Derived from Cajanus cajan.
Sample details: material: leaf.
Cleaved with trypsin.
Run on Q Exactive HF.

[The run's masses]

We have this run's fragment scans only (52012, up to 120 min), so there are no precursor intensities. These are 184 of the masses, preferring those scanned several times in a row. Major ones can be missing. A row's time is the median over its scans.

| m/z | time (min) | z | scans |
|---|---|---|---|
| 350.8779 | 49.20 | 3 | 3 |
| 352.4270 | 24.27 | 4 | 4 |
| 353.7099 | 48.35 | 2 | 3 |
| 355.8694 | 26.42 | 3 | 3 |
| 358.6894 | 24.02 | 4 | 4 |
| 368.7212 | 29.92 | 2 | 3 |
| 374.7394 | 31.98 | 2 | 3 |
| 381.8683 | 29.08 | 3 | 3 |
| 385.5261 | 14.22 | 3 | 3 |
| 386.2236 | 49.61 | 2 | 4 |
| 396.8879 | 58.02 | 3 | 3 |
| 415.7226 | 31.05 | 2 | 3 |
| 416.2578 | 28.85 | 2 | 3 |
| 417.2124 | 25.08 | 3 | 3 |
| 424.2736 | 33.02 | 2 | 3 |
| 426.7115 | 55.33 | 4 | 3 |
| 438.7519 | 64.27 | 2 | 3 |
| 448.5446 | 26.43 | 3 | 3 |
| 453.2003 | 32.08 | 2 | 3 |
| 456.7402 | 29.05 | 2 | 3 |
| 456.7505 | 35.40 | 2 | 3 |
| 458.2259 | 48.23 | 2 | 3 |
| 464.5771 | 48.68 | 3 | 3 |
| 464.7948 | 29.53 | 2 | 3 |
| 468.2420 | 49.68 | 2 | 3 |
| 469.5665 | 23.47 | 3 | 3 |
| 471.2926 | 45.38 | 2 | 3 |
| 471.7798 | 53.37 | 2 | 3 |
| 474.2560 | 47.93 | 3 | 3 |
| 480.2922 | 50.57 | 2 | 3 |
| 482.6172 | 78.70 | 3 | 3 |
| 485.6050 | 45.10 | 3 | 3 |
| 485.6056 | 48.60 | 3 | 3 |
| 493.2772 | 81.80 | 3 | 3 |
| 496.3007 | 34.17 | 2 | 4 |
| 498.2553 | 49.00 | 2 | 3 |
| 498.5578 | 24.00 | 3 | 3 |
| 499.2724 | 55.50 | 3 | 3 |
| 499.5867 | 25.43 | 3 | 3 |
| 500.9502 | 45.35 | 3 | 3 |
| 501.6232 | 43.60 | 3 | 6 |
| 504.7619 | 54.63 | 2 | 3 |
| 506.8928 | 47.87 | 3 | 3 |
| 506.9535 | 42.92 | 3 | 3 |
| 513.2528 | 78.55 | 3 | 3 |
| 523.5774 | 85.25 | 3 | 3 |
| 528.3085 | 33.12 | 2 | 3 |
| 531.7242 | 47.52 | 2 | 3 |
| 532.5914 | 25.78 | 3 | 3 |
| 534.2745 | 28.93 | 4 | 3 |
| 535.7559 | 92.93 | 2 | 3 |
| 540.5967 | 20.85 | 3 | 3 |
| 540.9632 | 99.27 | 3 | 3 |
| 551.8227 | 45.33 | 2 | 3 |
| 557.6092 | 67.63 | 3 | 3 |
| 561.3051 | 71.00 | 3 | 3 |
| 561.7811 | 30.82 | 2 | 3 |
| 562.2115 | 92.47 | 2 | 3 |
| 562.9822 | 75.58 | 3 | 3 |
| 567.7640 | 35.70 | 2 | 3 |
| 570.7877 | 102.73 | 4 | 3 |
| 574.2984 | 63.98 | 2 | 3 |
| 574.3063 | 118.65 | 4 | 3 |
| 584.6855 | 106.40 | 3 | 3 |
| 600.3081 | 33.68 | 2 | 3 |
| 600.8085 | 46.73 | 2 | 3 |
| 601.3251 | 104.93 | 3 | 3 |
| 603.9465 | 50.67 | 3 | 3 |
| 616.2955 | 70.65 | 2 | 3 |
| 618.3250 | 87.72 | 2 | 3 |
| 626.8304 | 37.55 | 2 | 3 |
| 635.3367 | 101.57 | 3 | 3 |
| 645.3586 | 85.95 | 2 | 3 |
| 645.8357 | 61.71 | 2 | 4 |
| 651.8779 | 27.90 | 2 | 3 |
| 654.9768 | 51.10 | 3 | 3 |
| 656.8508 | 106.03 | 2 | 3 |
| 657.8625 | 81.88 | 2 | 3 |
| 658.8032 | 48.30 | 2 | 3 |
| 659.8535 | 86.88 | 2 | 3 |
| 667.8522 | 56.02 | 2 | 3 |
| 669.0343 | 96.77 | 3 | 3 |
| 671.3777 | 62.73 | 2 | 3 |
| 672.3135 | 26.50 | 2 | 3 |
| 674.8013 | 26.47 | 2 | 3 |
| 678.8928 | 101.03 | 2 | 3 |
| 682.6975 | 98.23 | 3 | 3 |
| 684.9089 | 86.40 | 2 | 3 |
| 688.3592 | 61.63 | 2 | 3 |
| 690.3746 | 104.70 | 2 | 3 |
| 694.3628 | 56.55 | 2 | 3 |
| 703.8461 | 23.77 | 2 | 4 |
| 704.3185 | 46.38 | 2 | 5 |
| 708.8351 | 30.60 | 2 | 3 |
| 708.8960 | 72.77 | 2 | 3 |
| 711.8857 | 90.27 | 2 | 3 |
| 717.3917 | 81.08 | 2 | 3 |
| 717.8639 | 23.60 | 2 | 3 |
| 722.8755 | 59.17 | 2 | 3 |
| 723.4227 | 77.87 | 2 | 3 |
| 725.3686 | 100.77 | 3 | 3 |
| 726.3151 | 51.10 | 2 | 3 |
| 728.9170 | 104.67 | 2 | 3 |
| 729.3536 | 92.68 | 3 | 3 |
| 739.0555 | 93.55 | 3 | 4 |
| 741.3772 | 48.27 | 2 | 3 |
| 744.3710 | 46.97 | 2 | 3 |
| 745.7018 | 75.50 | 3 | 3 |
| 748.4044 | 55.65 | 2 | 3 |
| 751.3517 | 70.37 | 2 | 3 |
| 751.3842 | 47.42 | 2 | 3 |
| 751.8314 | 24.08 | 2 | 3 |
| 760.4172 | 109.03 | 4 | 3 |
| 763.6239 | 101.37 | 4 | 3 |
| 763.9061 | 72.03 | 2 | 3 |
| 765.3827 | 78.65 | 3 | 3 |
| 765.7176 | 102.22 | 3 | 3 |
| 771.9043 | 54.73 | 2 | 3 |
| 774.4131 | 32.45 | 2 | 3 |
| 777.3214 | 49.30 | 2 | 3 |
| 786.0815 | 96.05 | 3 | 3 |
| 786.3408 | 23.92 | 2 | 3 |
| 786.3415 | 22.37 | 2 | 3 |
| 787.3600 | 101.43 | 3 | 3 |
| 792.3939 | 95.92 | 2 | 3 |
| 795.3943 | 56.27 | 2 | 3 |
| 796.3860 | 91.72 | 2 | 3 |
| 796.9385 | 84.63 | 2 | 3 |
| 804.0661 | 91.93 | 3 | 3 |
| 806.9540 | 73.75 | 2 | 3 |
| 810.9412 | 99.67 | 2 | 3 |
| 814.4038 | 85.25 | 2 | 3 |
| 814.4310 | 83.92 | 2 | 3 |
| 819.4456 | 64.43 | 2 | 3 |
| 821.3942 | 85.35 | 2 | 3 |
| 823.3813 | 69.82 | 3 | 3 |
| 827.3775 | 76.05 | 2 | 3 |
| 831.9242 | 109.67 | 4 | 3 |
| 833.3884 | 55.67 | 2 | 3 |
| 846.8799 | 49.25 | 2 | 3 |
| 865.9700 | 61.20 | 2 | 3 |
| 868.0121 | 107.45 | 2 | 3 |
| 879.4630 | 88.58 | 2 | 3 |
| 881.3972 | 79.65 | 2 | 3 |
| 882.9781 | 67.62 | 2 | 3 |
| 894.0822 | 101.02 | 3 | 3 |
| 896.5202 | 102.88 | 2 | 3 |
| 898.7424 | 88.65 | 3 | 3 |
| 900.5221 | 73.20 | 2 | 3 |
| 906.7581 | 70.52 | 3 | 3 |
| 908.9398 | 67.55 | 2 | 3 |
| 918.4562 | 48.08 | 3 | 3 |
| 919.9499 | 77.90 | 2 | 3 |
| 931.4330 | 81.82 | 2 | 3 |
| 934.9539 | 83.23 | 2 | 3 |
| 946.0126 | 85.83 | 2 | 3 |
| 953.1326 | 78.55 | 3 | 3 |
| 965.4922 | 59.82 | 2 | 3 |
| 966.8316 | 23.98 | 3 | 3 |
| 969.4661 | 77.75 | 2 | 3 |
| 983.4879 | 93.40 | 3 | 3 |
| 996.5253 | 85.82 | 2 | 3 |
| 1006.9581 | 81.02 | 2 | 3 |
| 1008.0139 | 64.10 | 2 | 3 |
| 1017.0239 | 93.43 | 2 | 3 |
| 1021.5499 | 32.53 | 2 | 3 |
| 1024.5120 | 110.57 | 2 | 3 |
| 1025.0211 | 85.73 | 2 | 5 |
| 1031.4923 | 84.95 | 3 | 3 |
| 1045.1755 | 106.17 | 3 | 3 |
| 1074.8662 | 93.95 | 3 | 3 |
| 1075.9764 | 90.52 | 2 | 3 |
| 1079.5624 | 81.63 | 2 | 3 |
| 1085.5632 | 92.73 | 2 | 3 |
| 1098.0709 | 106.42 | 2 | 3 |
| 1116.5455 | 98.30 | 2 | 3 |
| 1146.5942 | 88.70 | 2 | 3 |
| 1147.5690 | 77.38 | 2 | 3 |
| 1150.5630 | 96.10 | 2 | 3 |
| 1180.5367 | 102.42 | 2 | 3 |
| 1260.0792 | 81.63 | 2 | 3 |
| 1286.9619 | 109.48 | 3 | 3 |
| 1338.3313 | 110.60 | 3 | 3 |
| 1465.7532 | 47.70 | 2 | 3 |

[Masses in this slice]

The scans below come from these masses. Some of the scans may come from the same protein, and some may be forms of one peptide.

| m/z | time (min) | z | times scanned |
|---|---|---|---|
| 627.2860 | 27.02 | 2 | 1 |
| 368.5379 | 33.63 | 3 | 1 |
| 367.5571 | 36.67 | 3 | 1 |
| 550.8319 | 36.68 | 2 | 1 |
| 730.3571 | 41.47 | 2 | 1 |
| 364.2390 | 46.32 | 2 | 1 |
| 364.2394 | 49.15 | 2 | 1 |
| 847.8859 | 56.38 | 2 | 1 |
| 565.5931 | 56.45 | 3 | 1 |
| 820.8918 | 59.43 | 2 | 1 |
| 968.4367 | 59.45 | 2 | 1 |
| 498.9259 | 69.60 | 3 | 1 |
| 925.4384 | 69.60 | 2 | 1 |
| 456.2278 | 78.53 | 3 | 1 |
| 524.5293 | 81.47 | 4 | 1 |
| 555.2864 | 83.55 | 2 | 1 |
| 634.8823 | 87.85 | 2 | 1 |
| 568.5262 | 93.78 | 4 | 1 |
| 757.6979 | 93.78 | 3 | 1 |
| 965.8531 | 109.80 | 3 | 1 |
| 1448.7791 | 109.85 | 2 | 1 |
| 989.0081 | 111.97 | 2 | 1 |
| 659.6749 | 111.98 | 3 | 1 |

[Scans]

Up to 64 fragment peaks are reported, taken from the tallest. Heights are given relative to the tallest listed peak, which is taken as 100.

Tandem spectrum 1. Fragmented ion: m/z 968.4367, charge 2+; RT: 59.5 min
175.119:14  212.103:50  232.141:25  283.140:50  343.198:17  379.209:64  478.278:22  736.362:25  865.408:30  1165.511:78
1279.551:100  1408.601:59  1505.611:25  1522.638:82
Peptide call: AASALNENGNEEEEVFGR
Posterior probability: 99%
Alternatives: none found
Source protein: poly(A)-specific ribonuclease (KK1_006580, A0A151U3S6)
Peak assignments:
* 1279.551 = y11
* 1522.638 = y13
* 1165.511 = y10
* 379.209 = y3
* 1408.601 = y12
* 212.103 = b3-H2O
* 283.140 = b4-H2O
* 865.408 = y7
* 1505.611 = y13-NH3
* 232.141 = y2
* 736.362 = y6
* 478.278 = y4
* 343.198 = internal-ASAL
* 175.119 = y1

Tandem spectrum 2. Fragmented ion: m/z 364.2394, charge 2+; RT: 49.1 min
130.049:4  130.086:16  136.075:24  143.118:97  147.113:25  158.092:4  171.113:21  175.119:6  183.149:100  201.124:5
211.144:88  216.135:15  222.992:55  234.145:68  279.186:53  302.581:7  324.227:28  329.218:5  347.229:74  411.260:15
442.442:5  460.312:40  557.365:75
Peptide call: AVPLISK
Posterior probability: 45%
Alternatives: AVPLLSK, probability 45%
Source protein: 60S ribosomal protein L32-1 (KK1_032104, A0A151RUT8)
Peak assignments for the leading candidate:
* 183.149 = internal-PL-CO
* 143.118 = a2
* 211.144 = internal-PL
* 557.365 = y5
* 347.229 = y3
* 234.145 = y2
* 279.186 = y5^2
* 460.312 = y4
* 324.227 = internal-PLI
* 147.113 = y1
* 171.113 = b2
* 130.086 = y1-NH3
* 411.260 = internal-PLIS
* 216.135 = y2-H2O
* 329.218 = y3-H2O
* 201.124 = internal-IS

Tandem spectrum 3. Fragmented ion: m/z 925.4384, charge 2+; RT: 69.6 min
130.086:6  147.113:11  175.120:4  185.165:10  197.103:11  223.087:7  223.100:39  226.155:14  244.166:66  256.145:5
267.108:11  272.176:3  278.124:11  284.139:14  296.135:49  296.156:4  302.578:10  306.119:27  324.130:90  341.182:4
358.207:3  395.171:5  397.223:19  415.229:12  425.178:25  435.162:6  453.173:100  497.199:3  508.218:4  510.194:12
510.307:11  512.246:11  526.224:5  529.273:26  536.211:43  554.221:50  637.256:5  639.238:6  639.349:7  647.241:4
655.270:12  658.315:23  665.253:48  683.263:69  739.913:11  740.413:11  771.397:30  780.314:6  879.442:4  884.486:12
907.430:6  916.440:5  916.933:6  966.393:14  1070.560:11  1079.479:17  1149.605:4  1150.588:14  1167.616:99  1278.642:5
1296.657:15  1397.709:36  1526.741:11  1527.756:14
Peptide call: [Acetyl]-GSHETEPWLLENGNPK
Posterior probability: 99%
Alternatives: none found
Source protein: Vacuolar cation/proton exchanger (KK1_018104, A0A151T906)
Peak assignments:
* 453.173 = b4
* 1167.616 = y10
* 324.130 = b3
* 683.263 = b6
* 244.166 = y2
* 554.221 = b5
* 296.135 = a3
* 665.253 = b6-H2O
* 536.211 = b5-H2O
* 1397.709 = y12
* 771.397 = y7
* 306.119 = b3-H2O
* 529.273 = y5
* 425.178 = a4
* 658.315 = y6
* 397.223 = internal-PWL
* 1079.479 = b9
* 1296.657 = y11
* 966.393 = b8
* 1150.588 = y10-NH3
* 284.139 = internal-PW
* 1527.756 = y13 isotope
* 226.155 = y2-H2O
* 415.229 = y4
* 655.270 = a6
* 884.486 = y8
* 1526.741 = y13
* 147.113 = y1
* 1070.560 = y9
* 512.246 = y5-NH3
* 267.108 = internal-HE
* 510.307 = internal-PWLL
* 639.349 = internal-PWLLE
* 130.086 = y1-NH3
* 435.162 = b4-H2O
* 916.933 = precursor-NH3^2
* 780.314 = b7
* 256.145 = internal-PW-CO
* 1278.642 = y11-H2O
* 526.224 = a5
* 916.440 = precursor-H2O^2
* 341.182 = y3-NH3
* 1149.605 = y10-H2O
* 497.199 = internal-HETE
* 358.207 = y3

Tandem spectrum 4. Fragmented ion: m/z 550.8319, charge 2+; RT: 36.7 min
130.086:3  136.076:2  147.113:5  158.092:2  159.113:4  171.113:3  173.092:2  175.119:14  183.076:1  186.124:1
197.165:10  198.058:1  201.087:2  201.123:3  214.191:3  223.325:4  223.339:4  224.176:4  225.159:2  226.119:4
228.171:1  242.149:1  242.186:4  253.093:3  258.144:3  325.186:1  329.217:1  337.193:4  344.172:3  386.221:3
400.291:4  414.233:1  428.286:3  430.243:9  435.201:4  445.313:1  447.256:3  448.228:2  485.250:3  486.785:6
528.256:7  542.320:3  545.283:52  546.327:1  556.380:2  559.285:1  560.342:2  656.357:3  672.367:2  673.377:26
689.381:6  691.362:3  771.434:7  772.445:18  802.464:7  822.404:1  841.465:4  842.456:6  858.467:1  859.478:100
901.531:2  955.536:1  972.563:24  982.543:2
Peptide call: KISVKPSWR
Posterior probability: 99%
Alternatives: none found
Source protein: 60S ribosomal protein L32-1 (KK1_032104, A0A151RUT8)
Peak assignments:
* 859.478 = y7
* 545.283 = y4
* 673.377 = y5
* 972.563 = y8
* 772.445 = y6
* 175.119 = y1
* 430.243 = y7^2
* 528.256 = y4-NH3
* 486.785 = y8^2
* 842.456 = y7-NH3
* 400.291 = a4
* 242.186 = b2
* 337.193 = y5^2
* 841.465 = y7-H2O
* 224.176 = b2-H2O
* 214.191 = a2
* 428.286 = b4
* 201.123 = internal-IS
* 656.357 = y5-NH3
* 344.172 = y2-NH3
* 542.320 = precursor-NH3^2
* 225.159 = b2-NH3
* 448.228 = y3
* 556.380 = b5
* 158.092 = y1-NH3
* 329.217 = b3
* 228.171 = internal-VK
* 955.536 = y8-NH3

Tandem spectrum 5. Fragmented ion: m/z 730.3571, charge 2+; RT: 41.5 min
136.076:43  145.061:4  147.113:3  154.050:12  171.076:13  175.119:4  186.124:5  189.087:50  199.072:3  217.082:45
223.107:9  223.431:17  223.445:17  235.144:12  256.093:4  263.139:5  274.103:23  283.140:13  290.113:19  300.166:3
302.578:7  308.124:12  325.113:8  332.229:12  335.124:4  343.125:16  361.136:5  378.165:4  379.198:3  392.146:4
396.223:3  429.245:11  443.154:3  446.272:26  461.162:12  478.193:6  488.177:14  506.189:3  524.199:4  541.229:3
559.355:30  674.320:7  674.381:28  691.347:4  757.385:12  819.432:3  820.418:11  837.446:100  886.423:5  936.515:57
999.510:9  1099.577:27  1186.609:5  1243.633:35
Peptide call: SEGSYVYDINGKK
Posterior probability: 99%
Alternatives: none found
Source protein: Aminotransferase y4uB (KK1_021684, A0A151TM08)
Peak assignments:
* 837.446 = y7
* 936.515 = y8
* 189.087 = a2
* 217.082 = b2
* 136.076 = imm Y
* 1243.633 = y11
* 559.355 = y5
* 674.381 = y6
* 1099.577 = y9
* 446.272 = y4
* 274.103 = b3
* 290.113 = internal-GSY-H2O
* 343.125 = b4-H2O
* 308.124 = internal-GSY
* 332.229 = y3
* 235.144 = internal-YV-CO
* 429.245 = y4-NH3
* 820.418 = y7-NH3
* 186.124 = internal-GK
* 1186.609 = y10
* 361.136 = b4
* 263.139 = internal-YV
* 524.199 = b5
* 378.165 = internal-VYD
* 256.093 = b3-H2O
* 145.061 = internal-GS
* 300.166 = internal-NGK
* 541.229 = internal-YVYD
* 819.432 = y7-H2O
* 506.189 = b5-H2O
* 147.113 = y1
* 199.072 = b2-H2O

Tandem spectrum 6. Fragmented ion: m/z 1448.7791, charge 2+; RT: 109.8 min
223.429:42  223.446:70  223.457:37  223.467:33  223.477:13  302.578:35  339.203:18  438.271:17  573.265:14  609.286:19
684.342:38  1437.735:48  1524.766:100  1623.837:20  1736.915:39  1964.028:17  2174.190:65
Peptide call: ALSSSYLPIGAVLVSPEVSEVIHAQSNK selected as M+1
Posterior probability: 90%
Alternatives: none found
Source protein: Aminotransferase y4uB (KK1_021684, A0A151TM08)
Peak assignments:
* 1524.766 = y14
* 2174.190 = y21
* 1437.735 = y13
* 1736.915 = y16
* 684.342 = y6
* 1623.837 = y15
* 609.286 = b6
* 339.203 = internal-PIGA
* 438.271 = internal-PIGAV
* 1964.028 = y19

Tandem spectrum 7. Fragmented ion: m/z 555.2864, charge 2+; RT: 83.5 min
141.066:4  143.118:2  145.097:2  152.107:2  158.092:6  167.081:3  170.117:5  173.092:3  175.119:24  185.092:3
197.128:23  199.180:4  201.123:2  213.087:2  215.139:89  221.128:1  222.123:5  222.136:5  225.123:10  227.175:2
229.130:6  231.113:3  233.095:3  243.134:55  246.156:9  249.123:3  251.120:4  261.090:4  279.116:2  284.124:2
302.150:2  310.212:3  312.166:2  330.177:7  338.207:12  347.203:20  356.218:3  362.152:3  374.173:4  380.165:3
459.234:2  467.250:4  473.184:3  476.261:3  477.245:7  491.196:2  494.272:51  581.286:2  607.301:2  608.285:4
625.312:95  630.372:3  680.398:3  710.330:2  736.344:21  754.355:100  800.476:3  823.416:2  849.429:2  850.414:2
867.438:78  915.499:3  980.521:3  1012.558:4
Peptide call: ELLEMFTAR
Posterior probability: 99%
Alternatives: none found
Source protein: Aminotransferase y4uB (KK1_021684, A0A151TM08)
Peak assignments:
* 754.355 = y6
* 625.312 = y5
* 215.139 = a2
* 867.438 = y7
* 243.134 = b2
* 494.272 = y4
* 175.119 = y1
* 736.344 = y6-H2O
* 347.203 = y3
* 338.207 = b3-H2O
* 225.123 = b2-H2O
* 246.156 = y2
* 330.177 = y3-NH3
* 477.245 = y4-NH3
* 229.130 = y2-NH3
* 158.092 = y1-NH3
* 467.250 = b4-H2O
* 199.180 = internal-LL-CO
* 251.120 = internal-MF-CO
* 261.090 = internal-EM
* 374.173 = internal-LEM
* 608.285 = y5-NH3
* 476.261 = y4-H2O
* 173.092 = internal-TA
* 356.218 = b3
* 980.521 = y8
* 380.165 = internal-MFT
* 249.123 = internal-FT
* 233.095 = internal-EM-CO
* 231.113 = internal-FT-H2O
* 362.152 = internal-MFT-H2O
* 849.429 = y7-H2O
* 145.097 = internal-TA-CO
* 227.175 = internal-LL
* 279.116 = internal-MF
* 850.414 = y7-NH3
* 607.301 = y5-H2O
* 221.128 = internal-FT-CO

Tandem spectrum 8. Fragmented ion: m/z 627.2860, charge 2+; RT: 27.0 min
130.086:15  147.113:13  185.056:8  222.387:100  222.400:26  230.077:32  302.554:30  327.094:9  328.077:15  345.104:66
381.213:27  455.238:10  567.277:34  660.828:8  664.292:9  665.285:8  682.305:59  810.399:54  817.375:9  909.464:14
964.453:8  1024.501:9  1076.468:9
Peptide call: DNDVKN[Deamidated]GESFK
Posterior probability: 99%
Alternatives: none found
Source protein: Aminotransferase y4uB (KK1_021684, A0A151TM08)
Peak assignments:
* 345.104 = b3
* 682.305 = y6
* 810.399 = y7
* 567.277 = y5
* 230.077 = b2
* 381.213 = y3
* 130.086 = y1-NH3
* 328.077 = b3-NH3
* 909.464 = y8
* 147.113 = y1
* 455.238 = y8^2
* 664.292 = y6-H2O
* 1024.501 = y9
* 327.094 = b3-H2O

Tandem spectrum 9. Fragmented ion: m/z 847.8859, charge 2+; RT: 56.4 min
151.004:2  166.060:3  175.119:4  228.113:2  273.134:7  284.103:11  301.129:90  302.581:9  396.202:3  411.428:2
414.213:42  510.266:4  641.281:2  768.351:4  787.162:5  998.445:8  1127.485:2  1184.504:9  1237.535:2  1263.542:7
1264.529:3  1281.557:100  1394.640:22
Peptide call: YHLPGETEEEFSTR
Posterior probability: 99%
Alternatives: none found
Source protein: Aminotransferase y4uB (KK1_021684, A0A151TM08)
Peak assignments:
* 1281.557 = y11
* 301.129 = b2
* 414.213 = b3
* 1394.640 = y12
* 1184.504 = y10
* 998.445 = y8
* 1263.542 = y11-H2O
* 273.134 = a2
* 175.119 = y1
* 768.351 = y6
* 510.266 = y4
* 396.202 = b3-H2O
* 1264.529 = y11-NH3
* 641.281 = y11^2
* 1127.485 = y9

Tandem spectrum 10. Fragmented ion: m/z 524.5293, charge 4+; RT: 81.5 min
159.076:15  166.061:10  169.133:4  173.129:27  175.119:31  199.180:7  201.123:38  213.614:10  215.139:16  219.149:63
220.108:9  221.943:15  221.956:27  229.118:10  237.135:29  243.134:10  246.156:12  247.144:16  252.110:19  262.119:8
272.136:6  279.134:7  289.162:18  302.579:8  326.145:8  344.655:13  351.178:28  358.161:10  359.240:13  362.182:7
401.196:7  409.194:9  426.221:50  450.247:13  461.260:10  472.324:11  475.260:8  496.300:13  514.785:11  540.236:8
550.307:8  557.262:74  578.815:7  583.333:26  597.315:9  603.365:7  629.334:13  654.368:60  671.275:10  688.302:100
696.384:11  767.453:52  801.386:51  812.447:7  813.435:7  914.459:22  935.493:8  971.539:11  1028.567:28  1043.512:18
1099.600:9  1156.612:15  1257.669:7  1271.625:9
Peptide call: FVVHNVKDLELLMMHNR
Posterior probability: 99%
Alternatives: none found
Source protein: 60S ribosomal protein L32-1 (KK1_032104, A0A151RUT8)
Peak assignments:
* 688.302 = y5
* 557.262 = y4
* 219.149 = a2
* 801.386 = y6
* 426.221 = y3
* 175.119 = y1
* 237.135 = internal-VH
* 351.178 = internal-VHN
* 252.110 = internal-HN
* 1043.512 = y8
* 289.162 = y2
* 247.144 = b2
* 215.139 = internal-LE-CO
* 450.247 = internal-VVHN
* 344.655 = y5^2
* 696.384 = b6
* 243.134 = internal-LE
* 213.614 = y3^2
* 358.161 = internal-DLE
* 671.275 = y5-NH3
* 229.118 = internal-DL
* 409.194 = y3-NH3
* 597.315 = b5
* 1271.625 = y10
* 540.236 = y4-NH3
* 401.196 = y6^2
* 279.134 = y4^2
* 272.136 = y2-NH3
Apparently also in the isolation window: ISITGAGGFIASHIAR/3 at m/z 524.29, with b2 201.123, y2 246.156, y3 359.240, y4 496.300, y5 583.333, y6 654.368, y7 767.453, y9 971.539, y10 1028.567, y11 1099.600, y13 1257.669

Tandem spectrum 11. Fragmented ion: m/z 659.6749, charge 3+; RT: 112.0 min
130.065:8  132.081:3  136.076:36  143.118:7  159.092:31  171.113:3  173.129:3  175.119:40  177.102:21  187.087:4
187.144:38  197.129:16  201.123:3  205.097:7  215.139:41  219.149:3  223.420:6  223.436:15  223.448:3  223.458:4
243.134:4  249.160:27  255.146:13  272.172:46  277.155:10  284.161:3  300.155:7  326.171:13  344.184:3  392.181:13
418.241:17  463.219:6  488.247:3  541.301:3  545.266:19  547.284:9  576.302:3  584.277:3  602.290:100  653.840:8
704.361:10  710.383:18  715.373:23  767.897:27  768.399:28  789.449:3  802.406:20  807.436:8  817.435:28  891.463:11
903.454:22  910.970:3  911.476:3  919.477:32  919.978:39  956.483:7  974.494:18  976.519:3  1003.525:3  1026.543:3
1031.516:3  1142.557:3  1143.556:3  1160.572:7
Peptide call: YLDALAGLWATSLGGSEPR
Posterior probability: 99%
Alternatives: none found
Source protein: Aminotransferase y4uB (KK1_021684, A0A151TM08)
Peak assignments:
* 602.290 = y6
* 272.172 = y2
* 175.119 = y1
* 136.076 = imm Y
* 159.092 = imm W
* 249.160 = a2
* 715.373 = y7
* 903.454 = y9
* 802.406 = y8
* 545.266 = y5
* 974.494 = y10
* 392.181 = b3
* 255.146 = y2-NH3
* 277.155 = b2
* 704.361 = b7
* 143.118 = internal-GL-CO
* 1160.572 = y11
* 300.155 = internal-LDA
* 956.483 = y10-H2O
* 463.219 = b4
* 173.129 = internal-SL-CO
* 488.247 = y4
* 1003.525 = b9
* 584.277 = y6-H2O
* 1143.556 = y11-H2O isotope
* 576.302 = b5
* 171.113 = internal-GL
* 201.123 = internal-SL
* 1142.557 = y11-H2O

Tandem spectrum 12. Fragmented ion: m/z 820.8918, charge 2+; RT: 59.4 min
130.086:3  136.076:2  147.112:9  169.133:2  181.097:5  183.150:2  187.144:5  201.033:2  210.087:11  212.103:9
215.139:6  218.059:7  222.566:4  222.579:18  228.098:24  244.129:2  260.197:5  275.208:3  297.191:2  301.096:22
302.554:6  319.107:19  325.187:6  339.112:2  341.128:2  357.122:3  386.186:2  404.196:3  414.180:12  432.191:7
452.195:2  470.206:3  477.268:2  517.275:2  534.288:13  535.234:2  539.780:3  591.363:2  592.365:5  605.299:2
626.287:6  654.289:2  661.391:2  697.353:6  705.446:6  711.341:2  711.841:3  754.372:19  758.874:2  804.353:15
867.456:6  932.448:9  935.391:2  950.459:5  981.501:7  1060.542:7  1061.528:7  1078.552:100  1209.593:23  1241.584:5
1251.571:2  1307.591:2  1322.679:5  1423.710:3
Peptide call: GC[Carbamidomethyl]TLMPNIGYGSDKK
Posterior probability: 99%
Alternatives: none found
Source protein: 60S ribosomal protein L32-1 (KK1_032104, A0A151RUT8)
Peak assignments:
* 1078.552 = y10
* 1209.593 = y11
* 301.096 = b3-H2O
* 319.107 = b3
* 754.372 = y7
* 534.288 = y5
* 414.180 = b4-H2O
* 212.103 = internal-PN
* 147.112 = y1
* 432.191 = b4
* 218.059 = b2
* 1060.542 = y10-H2O
* 981.501 = y9
* 1061.528 = y10-NH3
* 697.353 = y6
* 867.456 = y8
* 325.187 = internal-PNI
* 215.139 = internal-TL
* 1322.679 = y12
* 187.144 = internal-TL-CO
* 539.780 = y10^2
* 130.086 = y1-NH3
* 404.196 = a4
* 275.208 = y2
* 136.076 = imm Y
* 244.129 = internal-DK
* 477.268 = y4
* 605.299 = y11^2

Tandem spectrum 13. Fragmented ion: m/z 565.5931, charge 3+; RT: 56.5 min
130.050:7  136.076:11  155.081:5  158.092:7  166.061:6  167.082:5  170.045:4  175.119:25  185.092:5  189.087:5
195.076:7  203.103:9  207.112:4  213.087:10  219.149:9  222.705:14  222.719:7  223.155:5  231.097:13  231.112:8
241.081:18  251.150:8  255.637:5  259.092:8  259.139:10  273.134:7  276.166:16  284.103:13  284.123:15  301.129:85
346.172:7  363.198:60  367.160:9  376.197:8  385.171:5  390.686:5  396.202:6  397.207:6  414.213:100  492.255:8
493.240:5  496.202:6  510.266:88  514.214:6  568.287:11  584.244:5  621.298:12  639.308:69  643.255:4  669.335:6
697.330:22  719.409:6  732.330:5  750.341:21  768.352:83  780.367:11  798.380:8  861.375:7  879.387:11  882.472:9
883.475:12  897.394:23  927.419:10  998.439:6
Same neutral mass as scan 9, at another charge and at about the same time. The peaks in common include that scan's b2, b3, y1, y4, y6 and y8.
Peptide call: YHLPGETEEEFSTR
Posterior probability: 99%
Alternatives: none found
Source protein: Aminotransferase y4uB (KK1_021684, A0A151TM08)
Peak assignments:
* 414.213 = b3
* 510.266 = y4
* 301.129 = b2
* 768.352 = y6
* 639.308 = y5
* 363.198 = y3
* 175.119 = y1
* 897.394 = y7
* 697.330 = b6
* 750.341 = y6-H2O
* 241.081 = internal-EE-H2O
* 276.166 = y2
* 284.123 = internal-PGE
* 231.097 = internal-ET
* 621.298 = y5-H2O
* 136.076 = imm Y
* 568.287 = b5
* 879.387 = y7-H2O
* 780.367 = b7-H2O
* 213.087 = internal-ET-H2O
* 259.139 = y2-NH3
* 927.419 = b8
* 203.103 = internal-ET-CO
* 259.092 = internal-EE
* 798.380 = b7
* 251.150 = internal-HL
* 492.255 = y4-H2O
* 346.172 = y3-NH3
* 273.134 = a2
* 158.092 = y1-NH3
* 514.214 = internal-PGETE
* 397.207 = internal-LPGE
* 669.335 = a6
* 998.439 = y8
* 396.202 = b3-H2O
* 584.244 = b10-H2O^2
* 255.637 = y4^2
* 189.087 = internal-ST
* 390.686 = b7-H2O^2
* 155.081 = internal-PG
* 223.155 = internal-HL-CO
* 385.171 = internal-PGET
* 493.240 = y4-NH3
* 643.255 = internal-PGETEE

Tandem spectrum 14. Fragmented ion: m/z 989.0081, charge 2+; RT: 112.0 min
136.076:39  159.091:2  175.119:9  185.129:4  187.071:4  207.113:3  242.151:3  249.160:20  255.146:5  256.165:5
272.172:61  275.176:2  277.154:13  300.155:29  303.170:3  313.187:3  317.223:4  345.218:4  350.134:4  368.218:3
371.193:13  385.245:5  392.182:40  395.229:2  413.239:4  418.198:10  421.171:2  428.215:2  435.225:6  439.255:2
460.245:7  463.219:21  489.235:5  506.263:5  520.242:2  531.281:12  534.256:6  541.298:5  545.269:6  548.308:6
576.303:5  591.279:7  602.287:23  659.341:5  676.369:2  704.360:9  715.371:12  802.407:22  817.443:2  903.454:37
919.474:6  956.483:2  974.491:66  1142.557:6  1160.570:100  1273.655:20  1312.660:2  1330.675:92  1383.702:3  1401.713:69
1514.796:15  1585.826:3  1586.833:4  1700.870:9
Same neutral mass as scan 11, in a different charge state and at about the same time. The peaks in common include scan 11's y2, y5, y6, y7, y8, y9, y10 and y11.
Peptide call: YLDALAGLWATSLGGSEPR
Posterior probability: 99%
Alternatives: none found
Source protein: Aminotransferase y4uB (KK1_021684, A0A151TM08)
Peak assignments:
* 1160.570 = y11
* 1330.675 = y13
* 1401.713 = y14
* 974.491 = y10
* 272.172 = y2
* 392.182 = b3
* 136.076 = imm Y
* 903.454 = y9
* 300.155 = internal-LDA
* 602.287 = y6
* 802.407 = y8
* 463.219 = b4
* 1273.655 = y12
* 249.160 = a2
* 1514.796 = y15
* 371.193 = internal-DALA
* 277.154 = b2
* 715.371 = y7
* 175.119 = y1
* 704.360 = b7
* 1700.870 = y17
* 545.269 = y5
* 548.308 = a5
* 1142.557 = y11-H2O
* 435.225 = a4
* 256.165 = internal-ALA
* 255.146 = y2-NH3
* 576.303 = b5
* 1586.833 = y16 isotope
* 413.239 = internal-LDAL
* 185.129 = internal-AL
* 187.071 = internal-DA
* 1383.702 = y14-H2O
* 1585.826 = y16
* 313.187 = internal-ALAG
* 242.151 = internal-LAG
* 1312.660 = y13-H2O
* 159.091 = imm W
* 676.369 = a7
* 956.483 = y10-H2O
* 817.443 = b8

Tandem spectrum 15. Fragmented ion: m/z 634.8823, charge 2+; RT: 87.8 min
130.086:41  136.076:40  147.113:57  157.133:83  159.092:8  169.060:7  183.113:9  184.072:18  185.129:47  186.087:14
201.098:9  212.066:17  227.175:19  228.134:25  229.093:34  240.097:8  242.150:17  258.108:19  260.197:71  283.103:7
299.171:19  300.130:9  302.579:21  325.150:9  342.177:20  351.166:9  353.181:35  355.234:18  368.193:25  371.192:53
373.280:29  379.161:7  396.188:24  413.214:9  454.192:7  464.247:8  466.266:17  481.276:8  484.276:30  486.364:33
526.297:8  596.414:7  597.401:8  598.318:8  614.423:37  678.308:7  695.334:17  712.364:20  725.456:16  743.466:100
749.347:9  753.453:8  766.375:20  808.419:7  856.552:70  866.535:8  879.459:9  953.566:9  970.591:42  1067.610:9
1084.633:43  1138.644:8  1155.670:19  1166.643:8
Peptide call: LANNLEQLILK
Posterior probability: 99%
Alternatives: none found
Source protein: Aminotransferase y4uB (KK1_021684, A0A151TM08)
Peak assignments:
* 743.466 = y6
* 157.133 = a2
* 260.197 = y2
* 856.552 = y7
* 147.113 = y1
* 371.192 = internal-LEQ
* 185.129 = b2
* 1084.633 = y9
* 970.591 = y8
* 130.086 = y1-NH3
* 614.423 = y5
* 353.181 = internal-LEQ-H2O
* 229.093 = internal-NN
* 486.364 = y4
* 484.276 = internal-LEQL
* 373.280 = y3
* 228.134 = internal-NL
* 396.188 = b4-NH3
* 766.375 = b7-NH3
* 342.177 = internal-NNL
* 299.171 = b3
* 258.108 = internal-EQ
* 227.175 = internal-LI
* 1155.670 = y10
* 355.234 = internal-QLI
* 242.150 = internal-QL
* 725.456 = y6-H2O
* 186.087 = internal-AN
* 413.214 = b4
* 879.459 = b8-NH3
* 300.130 = internal-ANN
* 1067.610 = y9-NH3
* 201.098 = internal-NN-CO
* 953.566 = y8-NH3
* 1138.644 = y10-NH3
* 526.297 = b5
* 597.401 = y5-NH3
* 240.097 = internal-EQ-H2O

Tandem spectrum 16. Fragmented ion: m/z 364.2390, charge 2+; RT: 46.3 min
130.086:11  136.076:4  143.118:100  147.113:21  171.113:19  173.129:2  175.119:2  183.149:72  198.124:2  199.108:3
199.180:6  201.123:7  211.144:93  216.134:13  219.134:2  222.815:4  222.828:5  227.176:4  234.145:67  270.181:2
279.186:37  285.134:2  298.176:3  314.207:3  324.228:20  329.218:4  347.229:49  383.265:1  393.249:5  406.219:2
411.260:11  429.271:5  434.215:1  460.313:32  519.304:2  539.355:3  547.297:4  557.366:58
Peptide call: AVPLISK
Posterior probability: 45%
Alternatives: AVPLLSK, probability 45%
Source protein: 60S ribosomal protein L32-1 (KK1_032104, A0A151RUT8)
Peak assignments for the leading candidate:
* 143.118 = a2
* 211.144 = internal-PL
* 183.149 = internal-PL-CO
* 234.145 = y2
* 557.366 = y5
* 347.229 = y3
* 279.186 = y5^2
* 460.313 = y4
* 147.113 = y1
* 324.228 = internal-PLI
* 171.113 = b2
* 216.134 = y2-H2O
* 130.086 = y1-NH3
* 411.260 = internal-PLIS
* 201.123 = internal-IS
* 199.180 = internal-LI-CO
* 329.218 = y3-H2O
* 227.176 = internal-LI
* 539.355 = y5-H2O
* 314.207 = internal-LIS
* 270.181 = y5-H2O^2
* 173.129 = internal-IS-CO

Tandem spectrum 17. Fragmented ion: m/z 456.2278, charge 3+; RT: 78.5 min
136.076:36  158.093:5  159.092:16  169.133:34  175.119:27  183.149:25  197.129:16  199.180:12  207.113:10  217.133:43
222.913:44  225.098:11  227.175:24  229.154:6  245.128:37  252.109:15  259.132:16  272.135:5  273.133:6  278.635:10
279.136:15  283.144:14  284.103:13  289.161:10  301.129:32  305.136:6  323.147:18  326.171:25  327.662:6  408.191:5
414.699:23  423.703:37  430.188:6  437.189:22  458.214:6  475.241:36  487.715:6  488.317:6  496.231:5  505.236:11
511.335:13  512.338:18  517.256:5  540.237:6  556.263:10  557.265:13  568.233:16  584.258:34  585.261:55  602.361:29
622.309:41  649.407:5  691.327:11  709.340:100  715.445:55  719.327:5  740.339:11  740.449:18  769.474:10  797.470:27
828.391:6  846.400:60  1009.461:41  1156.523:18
Peptide call: LPFYHSFWNR
Posterior probability: 99%
Alternatives: none found
Source protein: Aminotransferase y4uB (KK1_021684, A0A151TM08)
Peak assignments:
* 709.340 = y5
* 846.400 = y6
* 622.309 = y4
* 1009.461 = y7
* 423.703 = y6^2
* 136.076 = imm Y
* 475.241 = y3
* 175.119 = y1
* 183.149 = a2
* 414.699 = y6-H2O^2
* 1156.523 = y8
* 159.092 = imm W
* 691.327 = y5-H2O
* 505.236 = y7^2
* 289.161 = y2
* 458.214 = y3-NH3
* 828.391 = y6-H2O
* 272.135 = y2-NH3
* 158.093 = y1-NH3
* 408.191 = internal-PFY
* 496.231 = y7-H2O^2

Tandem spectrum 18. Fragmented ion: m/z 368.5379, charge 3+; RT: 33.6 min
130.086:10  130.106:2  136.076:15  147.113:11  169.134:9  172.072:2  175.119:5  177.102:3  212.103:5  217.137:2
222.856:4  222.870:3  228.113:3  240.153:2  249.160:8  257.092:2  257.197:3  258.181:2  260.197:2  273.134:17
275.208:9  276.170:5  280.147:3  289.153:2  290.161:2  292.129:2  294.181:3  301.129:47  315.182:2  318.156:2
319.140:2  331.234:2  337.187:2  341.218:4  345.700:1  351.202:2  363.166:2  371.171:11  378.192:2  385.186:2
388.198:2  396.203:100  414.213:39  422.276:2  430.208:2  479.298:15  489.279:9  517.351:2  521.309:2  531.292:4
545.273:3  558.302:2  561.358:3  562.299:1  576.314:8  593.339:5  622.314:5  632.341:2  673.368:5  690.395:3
Peptide call: HYLPNGFKK
Posterior probability: 99%
Alternatives: none found
Source protein: 60S ribosomal protein L32-1 (KK1_032104, A0A151RUT8)
Peak assignments:
* 396.203 = b3-H2O
* 301.129 = b2
* 414.213 = b3
* 273.134 = a2
* 136.076 = imm Y
* 479.298 = y4
* 147.113 = y1
* 130.086 = y1-NH3
* 275.208 = y2
* 576.314 = y5-NH3
* 593.339 = y5
* 212.103 = internal-PN
* 673.368 = y6-NH3
* 276.170 = internal-FK
* 690.395 = y6
* 257.197 = y2-H2O
* 422.276 = y3
* 337.187 = y6-NH3^2
* 319.140 = internal-NGF
* 172.072 = internal-NG
* 258.181 = y2-NH3
* 240.153 = y4^2
* 345.700 = y6^2

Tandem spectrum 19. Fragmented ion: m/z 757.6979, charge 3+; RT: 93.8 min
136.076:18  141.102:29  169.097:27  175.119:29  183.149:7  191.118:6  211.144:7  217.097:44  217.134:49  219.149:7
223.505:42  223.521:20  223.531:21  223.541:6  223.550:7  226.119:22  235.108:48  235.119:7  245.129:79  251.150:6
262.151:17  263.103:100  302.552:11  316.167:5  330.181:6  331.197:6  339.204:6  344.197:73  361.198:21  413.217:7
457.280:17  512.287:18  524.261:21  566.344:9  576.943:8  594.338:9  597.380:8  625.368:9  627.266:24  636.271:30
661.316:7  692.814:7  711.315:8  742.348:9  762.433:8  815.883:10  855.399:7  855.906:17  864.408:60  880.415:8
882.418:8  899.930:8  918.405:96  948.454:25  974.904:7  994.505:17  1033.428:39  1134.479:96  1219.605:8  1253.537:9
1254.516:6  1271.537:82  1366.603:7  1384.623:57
Peptide call: FDLPAPFVLHTDC[Carbamidomethyl]PHYWR
Posterior probability: 99%
Alternatives: none found
Source protein: Aminotransferase y4uB (KK1_021684, A0A151TM08)
Peak assignments:
* 263.103 = b2
* 918.405 = y6
* 1134.479 = y8
* 1271.537 = y9
* 245.129 = internal-PF
* 344.197 = internal-PFV
* 864.408 = y13^2
* 1384.623 = y10
* 217.134 = internal-PF-CO
* 235.108 = a2
* 1033.428 = y7
* 636.271 = y9^2
* 141.102 = internal-PA-CO
* 175.119 = y1
* 169.097 = internal-PA
* 948.454 = y15^2
* 627.266 = y9-H2O^2
* 524.261 = y3
* 361.198 = y2
* 136.076 = imm Y
* 512.287 = internal-PAPFV
* 457.280 = internal-PFVL
* 815.883 = y12^2
* 742.348 = y11^2
* 625.368 = internal-PAPFVL
* 1253.537 = y9-H2O
* 594.338 = internal-PFVLH
* 899.930 = y14^2
* 211.144 = internal-LP
* 692.814 = y10^2
* 661.316 = y4
* 855.399 = y13-H2O^2
* 235.119 = internal-PH
* 413.217 = internal-PAPF
* 1366.603 = y10-H2O
* 183.149 = internal-LP-CO
* 251.150 = internal-LH
* 1254.516 = y9-NH3
* 316.167 = internal-APF

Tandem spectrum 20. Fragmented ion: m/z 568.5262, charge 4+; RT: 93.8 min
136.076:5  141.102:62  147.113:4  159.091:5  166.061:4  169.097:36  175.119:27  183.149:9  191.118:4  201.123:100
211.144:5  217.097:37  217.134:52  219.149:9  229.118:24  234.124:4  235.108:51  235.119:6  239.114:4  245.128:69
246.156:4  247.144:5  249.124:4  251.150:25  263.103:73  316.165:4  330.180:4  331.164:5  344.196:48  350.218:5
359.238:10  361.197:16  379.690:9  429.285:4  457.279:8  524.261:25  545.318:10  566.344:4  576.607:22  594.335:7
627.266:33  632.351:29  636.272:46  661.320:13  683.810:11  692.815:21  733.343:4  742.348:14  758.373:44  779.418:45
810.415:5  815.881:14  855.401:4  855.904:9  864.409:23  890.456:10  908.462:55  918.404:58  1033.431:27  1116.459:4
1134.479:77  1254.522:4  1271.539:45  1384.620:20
Same neutral mass as scan 19, in a different charge state and at about the same time. The peaks in common include scan 19's y8, y9, y9^2, y10, y10^2, y11^2, y12^2 and y13^2.
Peptide call: FDLPAPFVLHTDC[Carbamidomethyl]PHYWR
Posterior probability: 99%
Alternatives: none found
Source protein: Aminotransferase y4uB (KK1_021684, A0A151TM08)
Peak assignments:
* 201.123 = internal-DL-CO
* 1134.479 = y8
* 263.103 = b2
* 245.128 = internal-PF
* 141.102 = internal-PA-CO
* 918.404 = y6
* 217.134 = internal-PF-CO
* 235.108 = a2
* 344.196 = internal-PFV
* 636.272 = y9^2
* 1271.539 = y9
* 758.373 = y5
* 169.097 = internal-PA
* 627.266 = y9-H2O^2
* 175.119 = y1
* 1033.431 = y7
* 524.261 = y3
* 251.150 = internal-LH
* 229.118 = internal-DL
* 864.409 = y13^2
* 576.607 = y13^3
* 692.815 = y10^2
* 1384.620 = y10
* 361.197 = y2
* 815.881 = y12^2
* 742.348 = y11^2
* 661.320 = y4
* 683.810 = y10-H2O^2
* 219.149 = internal-FV-CO
* 183.149 = internal-LP-CO
* 379.690 = y5^2
* 855.904 = y13-NH3^2
* 457.279 = internal-PFVL
* 594.335 = internal-PFVLH
* 235.119 = internal-PH
* 136.076 = imm Y
* 331.164 = y4^2
* 211.144 = internal-LP
* 350.218 = internal-VLH
* 247.144 = internal-FV
* 159.091 = imm W
* 855.401 = y13-H2O^2
* 316.165 = internal-APF
* 733.343 = y11-H2O^2
* 239.114 = internal-HT
* 1116.459 = y8-H2O

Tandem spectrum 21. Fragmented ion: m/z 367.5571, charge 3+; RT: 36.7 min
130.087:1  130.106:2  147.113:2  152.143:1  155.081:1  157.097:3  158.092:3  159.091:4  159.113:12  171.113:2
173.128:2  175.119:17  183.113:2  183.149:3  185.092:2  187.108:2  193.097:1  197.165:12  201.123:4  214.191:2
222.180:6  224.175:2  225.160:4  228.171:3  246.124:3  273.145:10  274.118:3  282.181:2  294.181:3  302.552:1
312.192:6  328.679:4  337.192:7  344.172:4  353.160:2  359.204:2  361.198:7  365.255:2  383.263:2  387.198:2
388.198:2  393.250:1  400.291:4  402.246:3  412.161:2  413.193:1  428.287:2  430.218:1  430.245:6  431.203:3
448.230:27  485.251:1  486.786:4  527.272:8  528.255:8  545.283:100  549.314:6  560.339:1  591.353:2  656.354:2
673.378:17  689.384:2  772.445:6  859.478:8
Same neutral mass as scan 4, in a different charge state and at about the same time. The peaks in common include scan 4's y3, y4, y5, y5^2, y6, y7, y7^2 and y8^2.
Peptide call: KISVKPSWR
Posterior probability: 99%
Alternatives: none found
Source protein: 60S ribosomal protein L32-1 (KK1_032104, A0A151RUT8)
Peak assignments:
* 545.283 = y4
* 448.230 = y3
* 673.378 = y5
* 175.119 = y1
* 159.113 = internal-SV-CO
* 273.145 = y4^2
* 527.272 = y4-H2O
* 859.478 = y7
* 528.255 = y4-NH3
* 337.192 = y5^2
* 361.198 = y2
* 312.192 = b3-NH3
* 772.445 = y6
* 430.245 = y7^2
* 344.172 = y2-NH3
* 201.123 = internal-IS
* 159.091 = imm W
* 486.786 = y8^2
* 225.160 = b2-NH3
* 400.291 = a4
* 328.679 = y5-NH3^2
* 158.092 = y1-NH3
* 157.097 = internal-PS-CO
* 274.118 = internal-SW
* 246.124 = internal-SW-CO
* 431.203 = y3-NH3
* 228.171 = internal-VK
* 173.128 = internal-IS-CO
* 214.191 = a2
* 185.092 = internal-PS
* 428.287 = b4
* 224.175 = b2-H2O
* 656.354 = y5-NH3
* 187.108 = internal-SV
* 183.113 = internal-IS-H2O
* 430.218 = y3-H2O

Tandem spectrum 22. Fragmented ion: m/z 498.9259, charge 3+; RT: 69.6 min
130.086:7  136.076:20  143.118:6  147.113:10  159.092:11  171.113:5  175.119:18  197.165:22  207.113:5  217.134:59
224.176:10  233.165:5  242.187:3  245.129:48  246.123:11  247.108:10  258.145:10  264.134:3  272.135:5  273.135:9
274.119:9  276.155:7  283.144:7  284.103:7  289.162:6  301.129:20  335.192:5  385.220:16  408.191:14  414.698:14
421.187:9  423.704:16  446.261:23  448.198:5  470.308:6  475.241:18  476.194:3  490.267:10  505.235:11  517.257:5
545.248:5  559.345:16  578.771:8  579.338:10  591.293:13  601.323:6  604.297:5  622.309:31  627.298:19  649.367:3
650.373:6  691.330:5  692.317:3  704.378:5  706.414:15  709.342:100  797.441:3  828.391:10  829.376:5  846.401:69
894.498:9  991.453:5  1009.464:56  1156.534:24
Relative to scan 17, the neutral mass is about 128.09 Da heavier. Recurring here: that scan's y3, y4, y5, y6, y6^2, y7, y7^2 and y8.
Peptide call: KLPFYHSFWNR
Posterior probability: 99%
Alternatives: none found
Source protein: Aminotransferase y4uB (KK1_021684, A0A151TM08)
Peak assignments:
* 709.342 = y5
* 846.401 = y6
* 217.134 = internal-PF-CO
* 1009.464 = y7
* 245.129 = internal-PF
* 622.309 = y4
* 1156.534 = y8
* 301.129 = internal-YH
* 136.076 = imm Y
* 627.298 = y9^2
* 175.119 = y1
* 475.241 = y3
* 423.704 = y6^2
* 408.191 = internal-PFY
* 414.698 = y6-H2O^2
* 159.092 = imm W
* 505.235 = y7^2
* 224.176 = b2-H2O
* 828.391 = y6-H2O
* 273.135 = internal-YH-CO
* 421.187 = internal-SFW
* 578.771 = y8^2
* 289.162 = y2
* 272.135 = y2-NH3
* 829.376 = y6-NH3
* 604.297 = y4-H2O
* 991.453 = y7-H2O
* 691.330 = y5-H2O
* 448.198 = internal-FYH
* 545.248 = internal-PFYH
* 692.317 = y5-NH3
* 649.367 = b5
* 242.187 = b2

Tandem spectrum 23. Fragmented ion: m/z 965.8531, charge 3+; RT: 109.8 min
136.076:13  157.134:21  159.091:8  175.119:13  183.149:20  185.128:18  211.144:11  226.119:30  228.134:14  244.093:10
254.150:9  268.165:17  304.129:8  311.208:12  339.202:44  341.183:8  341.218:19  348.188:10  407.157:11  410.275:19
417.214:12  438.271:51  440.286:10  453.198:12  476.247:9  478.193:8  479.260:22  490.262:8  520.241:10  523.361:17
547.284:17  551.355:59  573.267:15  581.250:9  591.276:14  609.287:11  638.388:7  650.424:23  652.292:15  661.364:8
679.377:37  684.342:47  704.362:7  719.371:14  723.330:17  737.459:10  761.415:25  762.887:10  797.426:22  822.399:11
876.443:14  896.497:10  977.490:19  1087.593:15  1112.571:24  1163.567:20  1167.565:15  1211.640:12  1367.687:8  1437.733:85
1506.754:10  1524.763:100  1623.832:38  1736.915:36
Peptide call: ALSSSYLPIGAVLVSPEVSEVIHAQSNK
Posterior probability: 99%
Alternatives: none found
Source protein: Aminotransferase y4uB (KK1_021684, A0A151TM08)
Peak assignments:
* 1524.763 = y14
* 1437.733 = y13
* 551.355 = internal-PIGAVL
* 438.271 = internal-PIGAV
* 684.342 = y6
* 339.202 = internal-PIGA
* 1623.832 = y15
* 1736.915 = y16
* 1112.571 = y10
* 797.426 = y7
* 479.260 = internal-EVIH
* 157.134 = a2
* 183.149 = internal-LP-CO
* 341.218 = internal-IGAV
* 185.128 = b2
* 547.284 = y5
* 268.165 = internal-PIG
* 1087.593 = y21^2
* 719.371 = y13^2
* 228.134 = internal-GAV
* 591.276 = b6-H2O
* 136.076 = imm Y
* 1211.640 = y11
* 609.287 = b6
* 211.144 = internal-LP
* 896.497 = y8
* 762.887 = y14^2
* 348.188 = y3
* 1506.754 = y14-H2O
* 476.247 = y4
* 254.150 = b3-H2O
* 341.183 = b4-H2O
* 704.362 = b7-H2O

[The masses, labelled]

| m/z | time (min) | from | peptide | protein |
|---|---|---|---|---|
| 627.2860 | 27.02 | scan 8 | DNDVKN[Deamidated]GESFK | Aminotransferase y4uB (A0A151TM08) |
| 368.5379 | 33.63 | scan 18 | HYLPNGFKK | 60S ribosomal protein L32-1 (A0A151RUT8) |
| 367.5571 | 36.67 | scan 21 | KISVKPSWR | 60S ribosomal protein L32-1 (A0A151RUT8) |
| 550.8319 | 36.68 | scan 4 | KISVKPSWR | 60S ribosomal protein L32-1 (A0A151RUT8) |
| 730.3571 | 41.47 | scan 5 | SEGSYVYDINGKK | Aminotransferase y4uB (A0A151TM08) |
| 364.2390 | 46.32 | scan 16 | AVPLISK (I or L uncertain) | 60S ribosomal protein L32-1 (A0A151RUT8) |
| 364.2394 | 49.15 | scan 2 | AVPLISK (I or L uncertain) | 60S ribosomal protein L32-1 (A0A151RUT8) |
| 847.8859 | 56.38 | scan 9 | YHLPGETEEEFSTR | Aminotransferase y4uB (A0A151TM08) |
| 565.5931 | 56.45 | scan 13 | YHLPGETEEEFSTR | Aminotransferase y4uB (A0A151TM08) |
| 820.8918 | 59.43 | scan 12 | GC[Carbamidomethyl]TLMPNIGYGSDKK | 60S ribosomal protein L32-1 (A0A151RUT8) |
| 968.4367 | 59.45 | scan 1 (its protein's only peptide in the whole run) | AASALNENGNEEEEVFGR | poly(A)-specific ribonuclease (A0A151U3S6) (rests on one peptide) |
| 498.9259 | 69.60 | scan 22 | KLPFYHSFWNR | Aminotransferase y4uB (A0A151TM08) |
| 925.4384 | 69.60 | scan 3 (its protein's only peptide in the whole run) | [Acetyl]-GSHETEPWLLENGNPK | Vacuolar cation/proton exchanger (A0A151T906) (rests on one peptide) |
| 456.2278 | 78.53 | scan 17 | LPFYHSFWNR | Aminotransferase y4uB (A0A151TM08) |
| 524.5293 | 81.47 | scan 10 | FVVHNVKDLELLMMHNR | 60S ribosomal protein L32-1 (A0A151RUT8) |
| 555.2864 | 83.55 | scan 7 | ELLEMFTAR | Aminotransferase y4uB (A0A151TM08) |
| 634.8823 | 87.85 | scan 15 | LANNLEQLILK | Aminotransferase y4uB (A0A151TM08) |
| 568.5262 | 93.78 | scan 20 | FDLPAPFVLHTDC[Carbamidomethyl]PHYWR | Aminotransferase y4uB (A0A151TM08) |
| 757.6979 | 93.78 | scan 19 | FDLPAPFVLHTDC[Carbamidomethyl]PHYWR | Aminotransferase y4uB (A0A151TM08) |
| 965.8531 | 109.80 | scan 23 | ALSSSYLPIGAVLVSPEVSEVIHAQSNK | Aminotransferase y4uB (A0A151TM08) |
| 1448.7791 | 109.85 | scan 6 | ALSSSYLPIGAVLVSPEVSEVIHAQSNK selected as M+1 | Aminotransferase y4uB (A0A151TM08) |
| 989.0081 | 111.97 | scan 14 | YLDALAGLWATSLGGSEPR | Aminotransferase y4uB (A0A151TM08) |
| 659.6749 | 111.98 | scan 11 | YLDALAGLWATSLGGSEPR | Aminotransferase y4uB (A0A151TM08) |

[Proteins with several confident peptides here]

- Scans 2, 4, 10, 12, 16, 18 and 21: 5 peptides of 60S ribosomal protein L32-1 (KK1_032104, A0A151RUT8). These scans cover residues 2-8, 26-34, 49-63 and 66-91 of its 133 residues.
- Scans 5, 6, 7, 8, 9, 11, 13, 14, 15, 17, 19, 20, 22 and 23: 10 peptides of Aminotransferase y4uB (KK1_021684, A0A151TM08). These scans cover residues 62-72, 97-128, 139-149, 160-168, 232-274 and 349-376 of its 538 residues.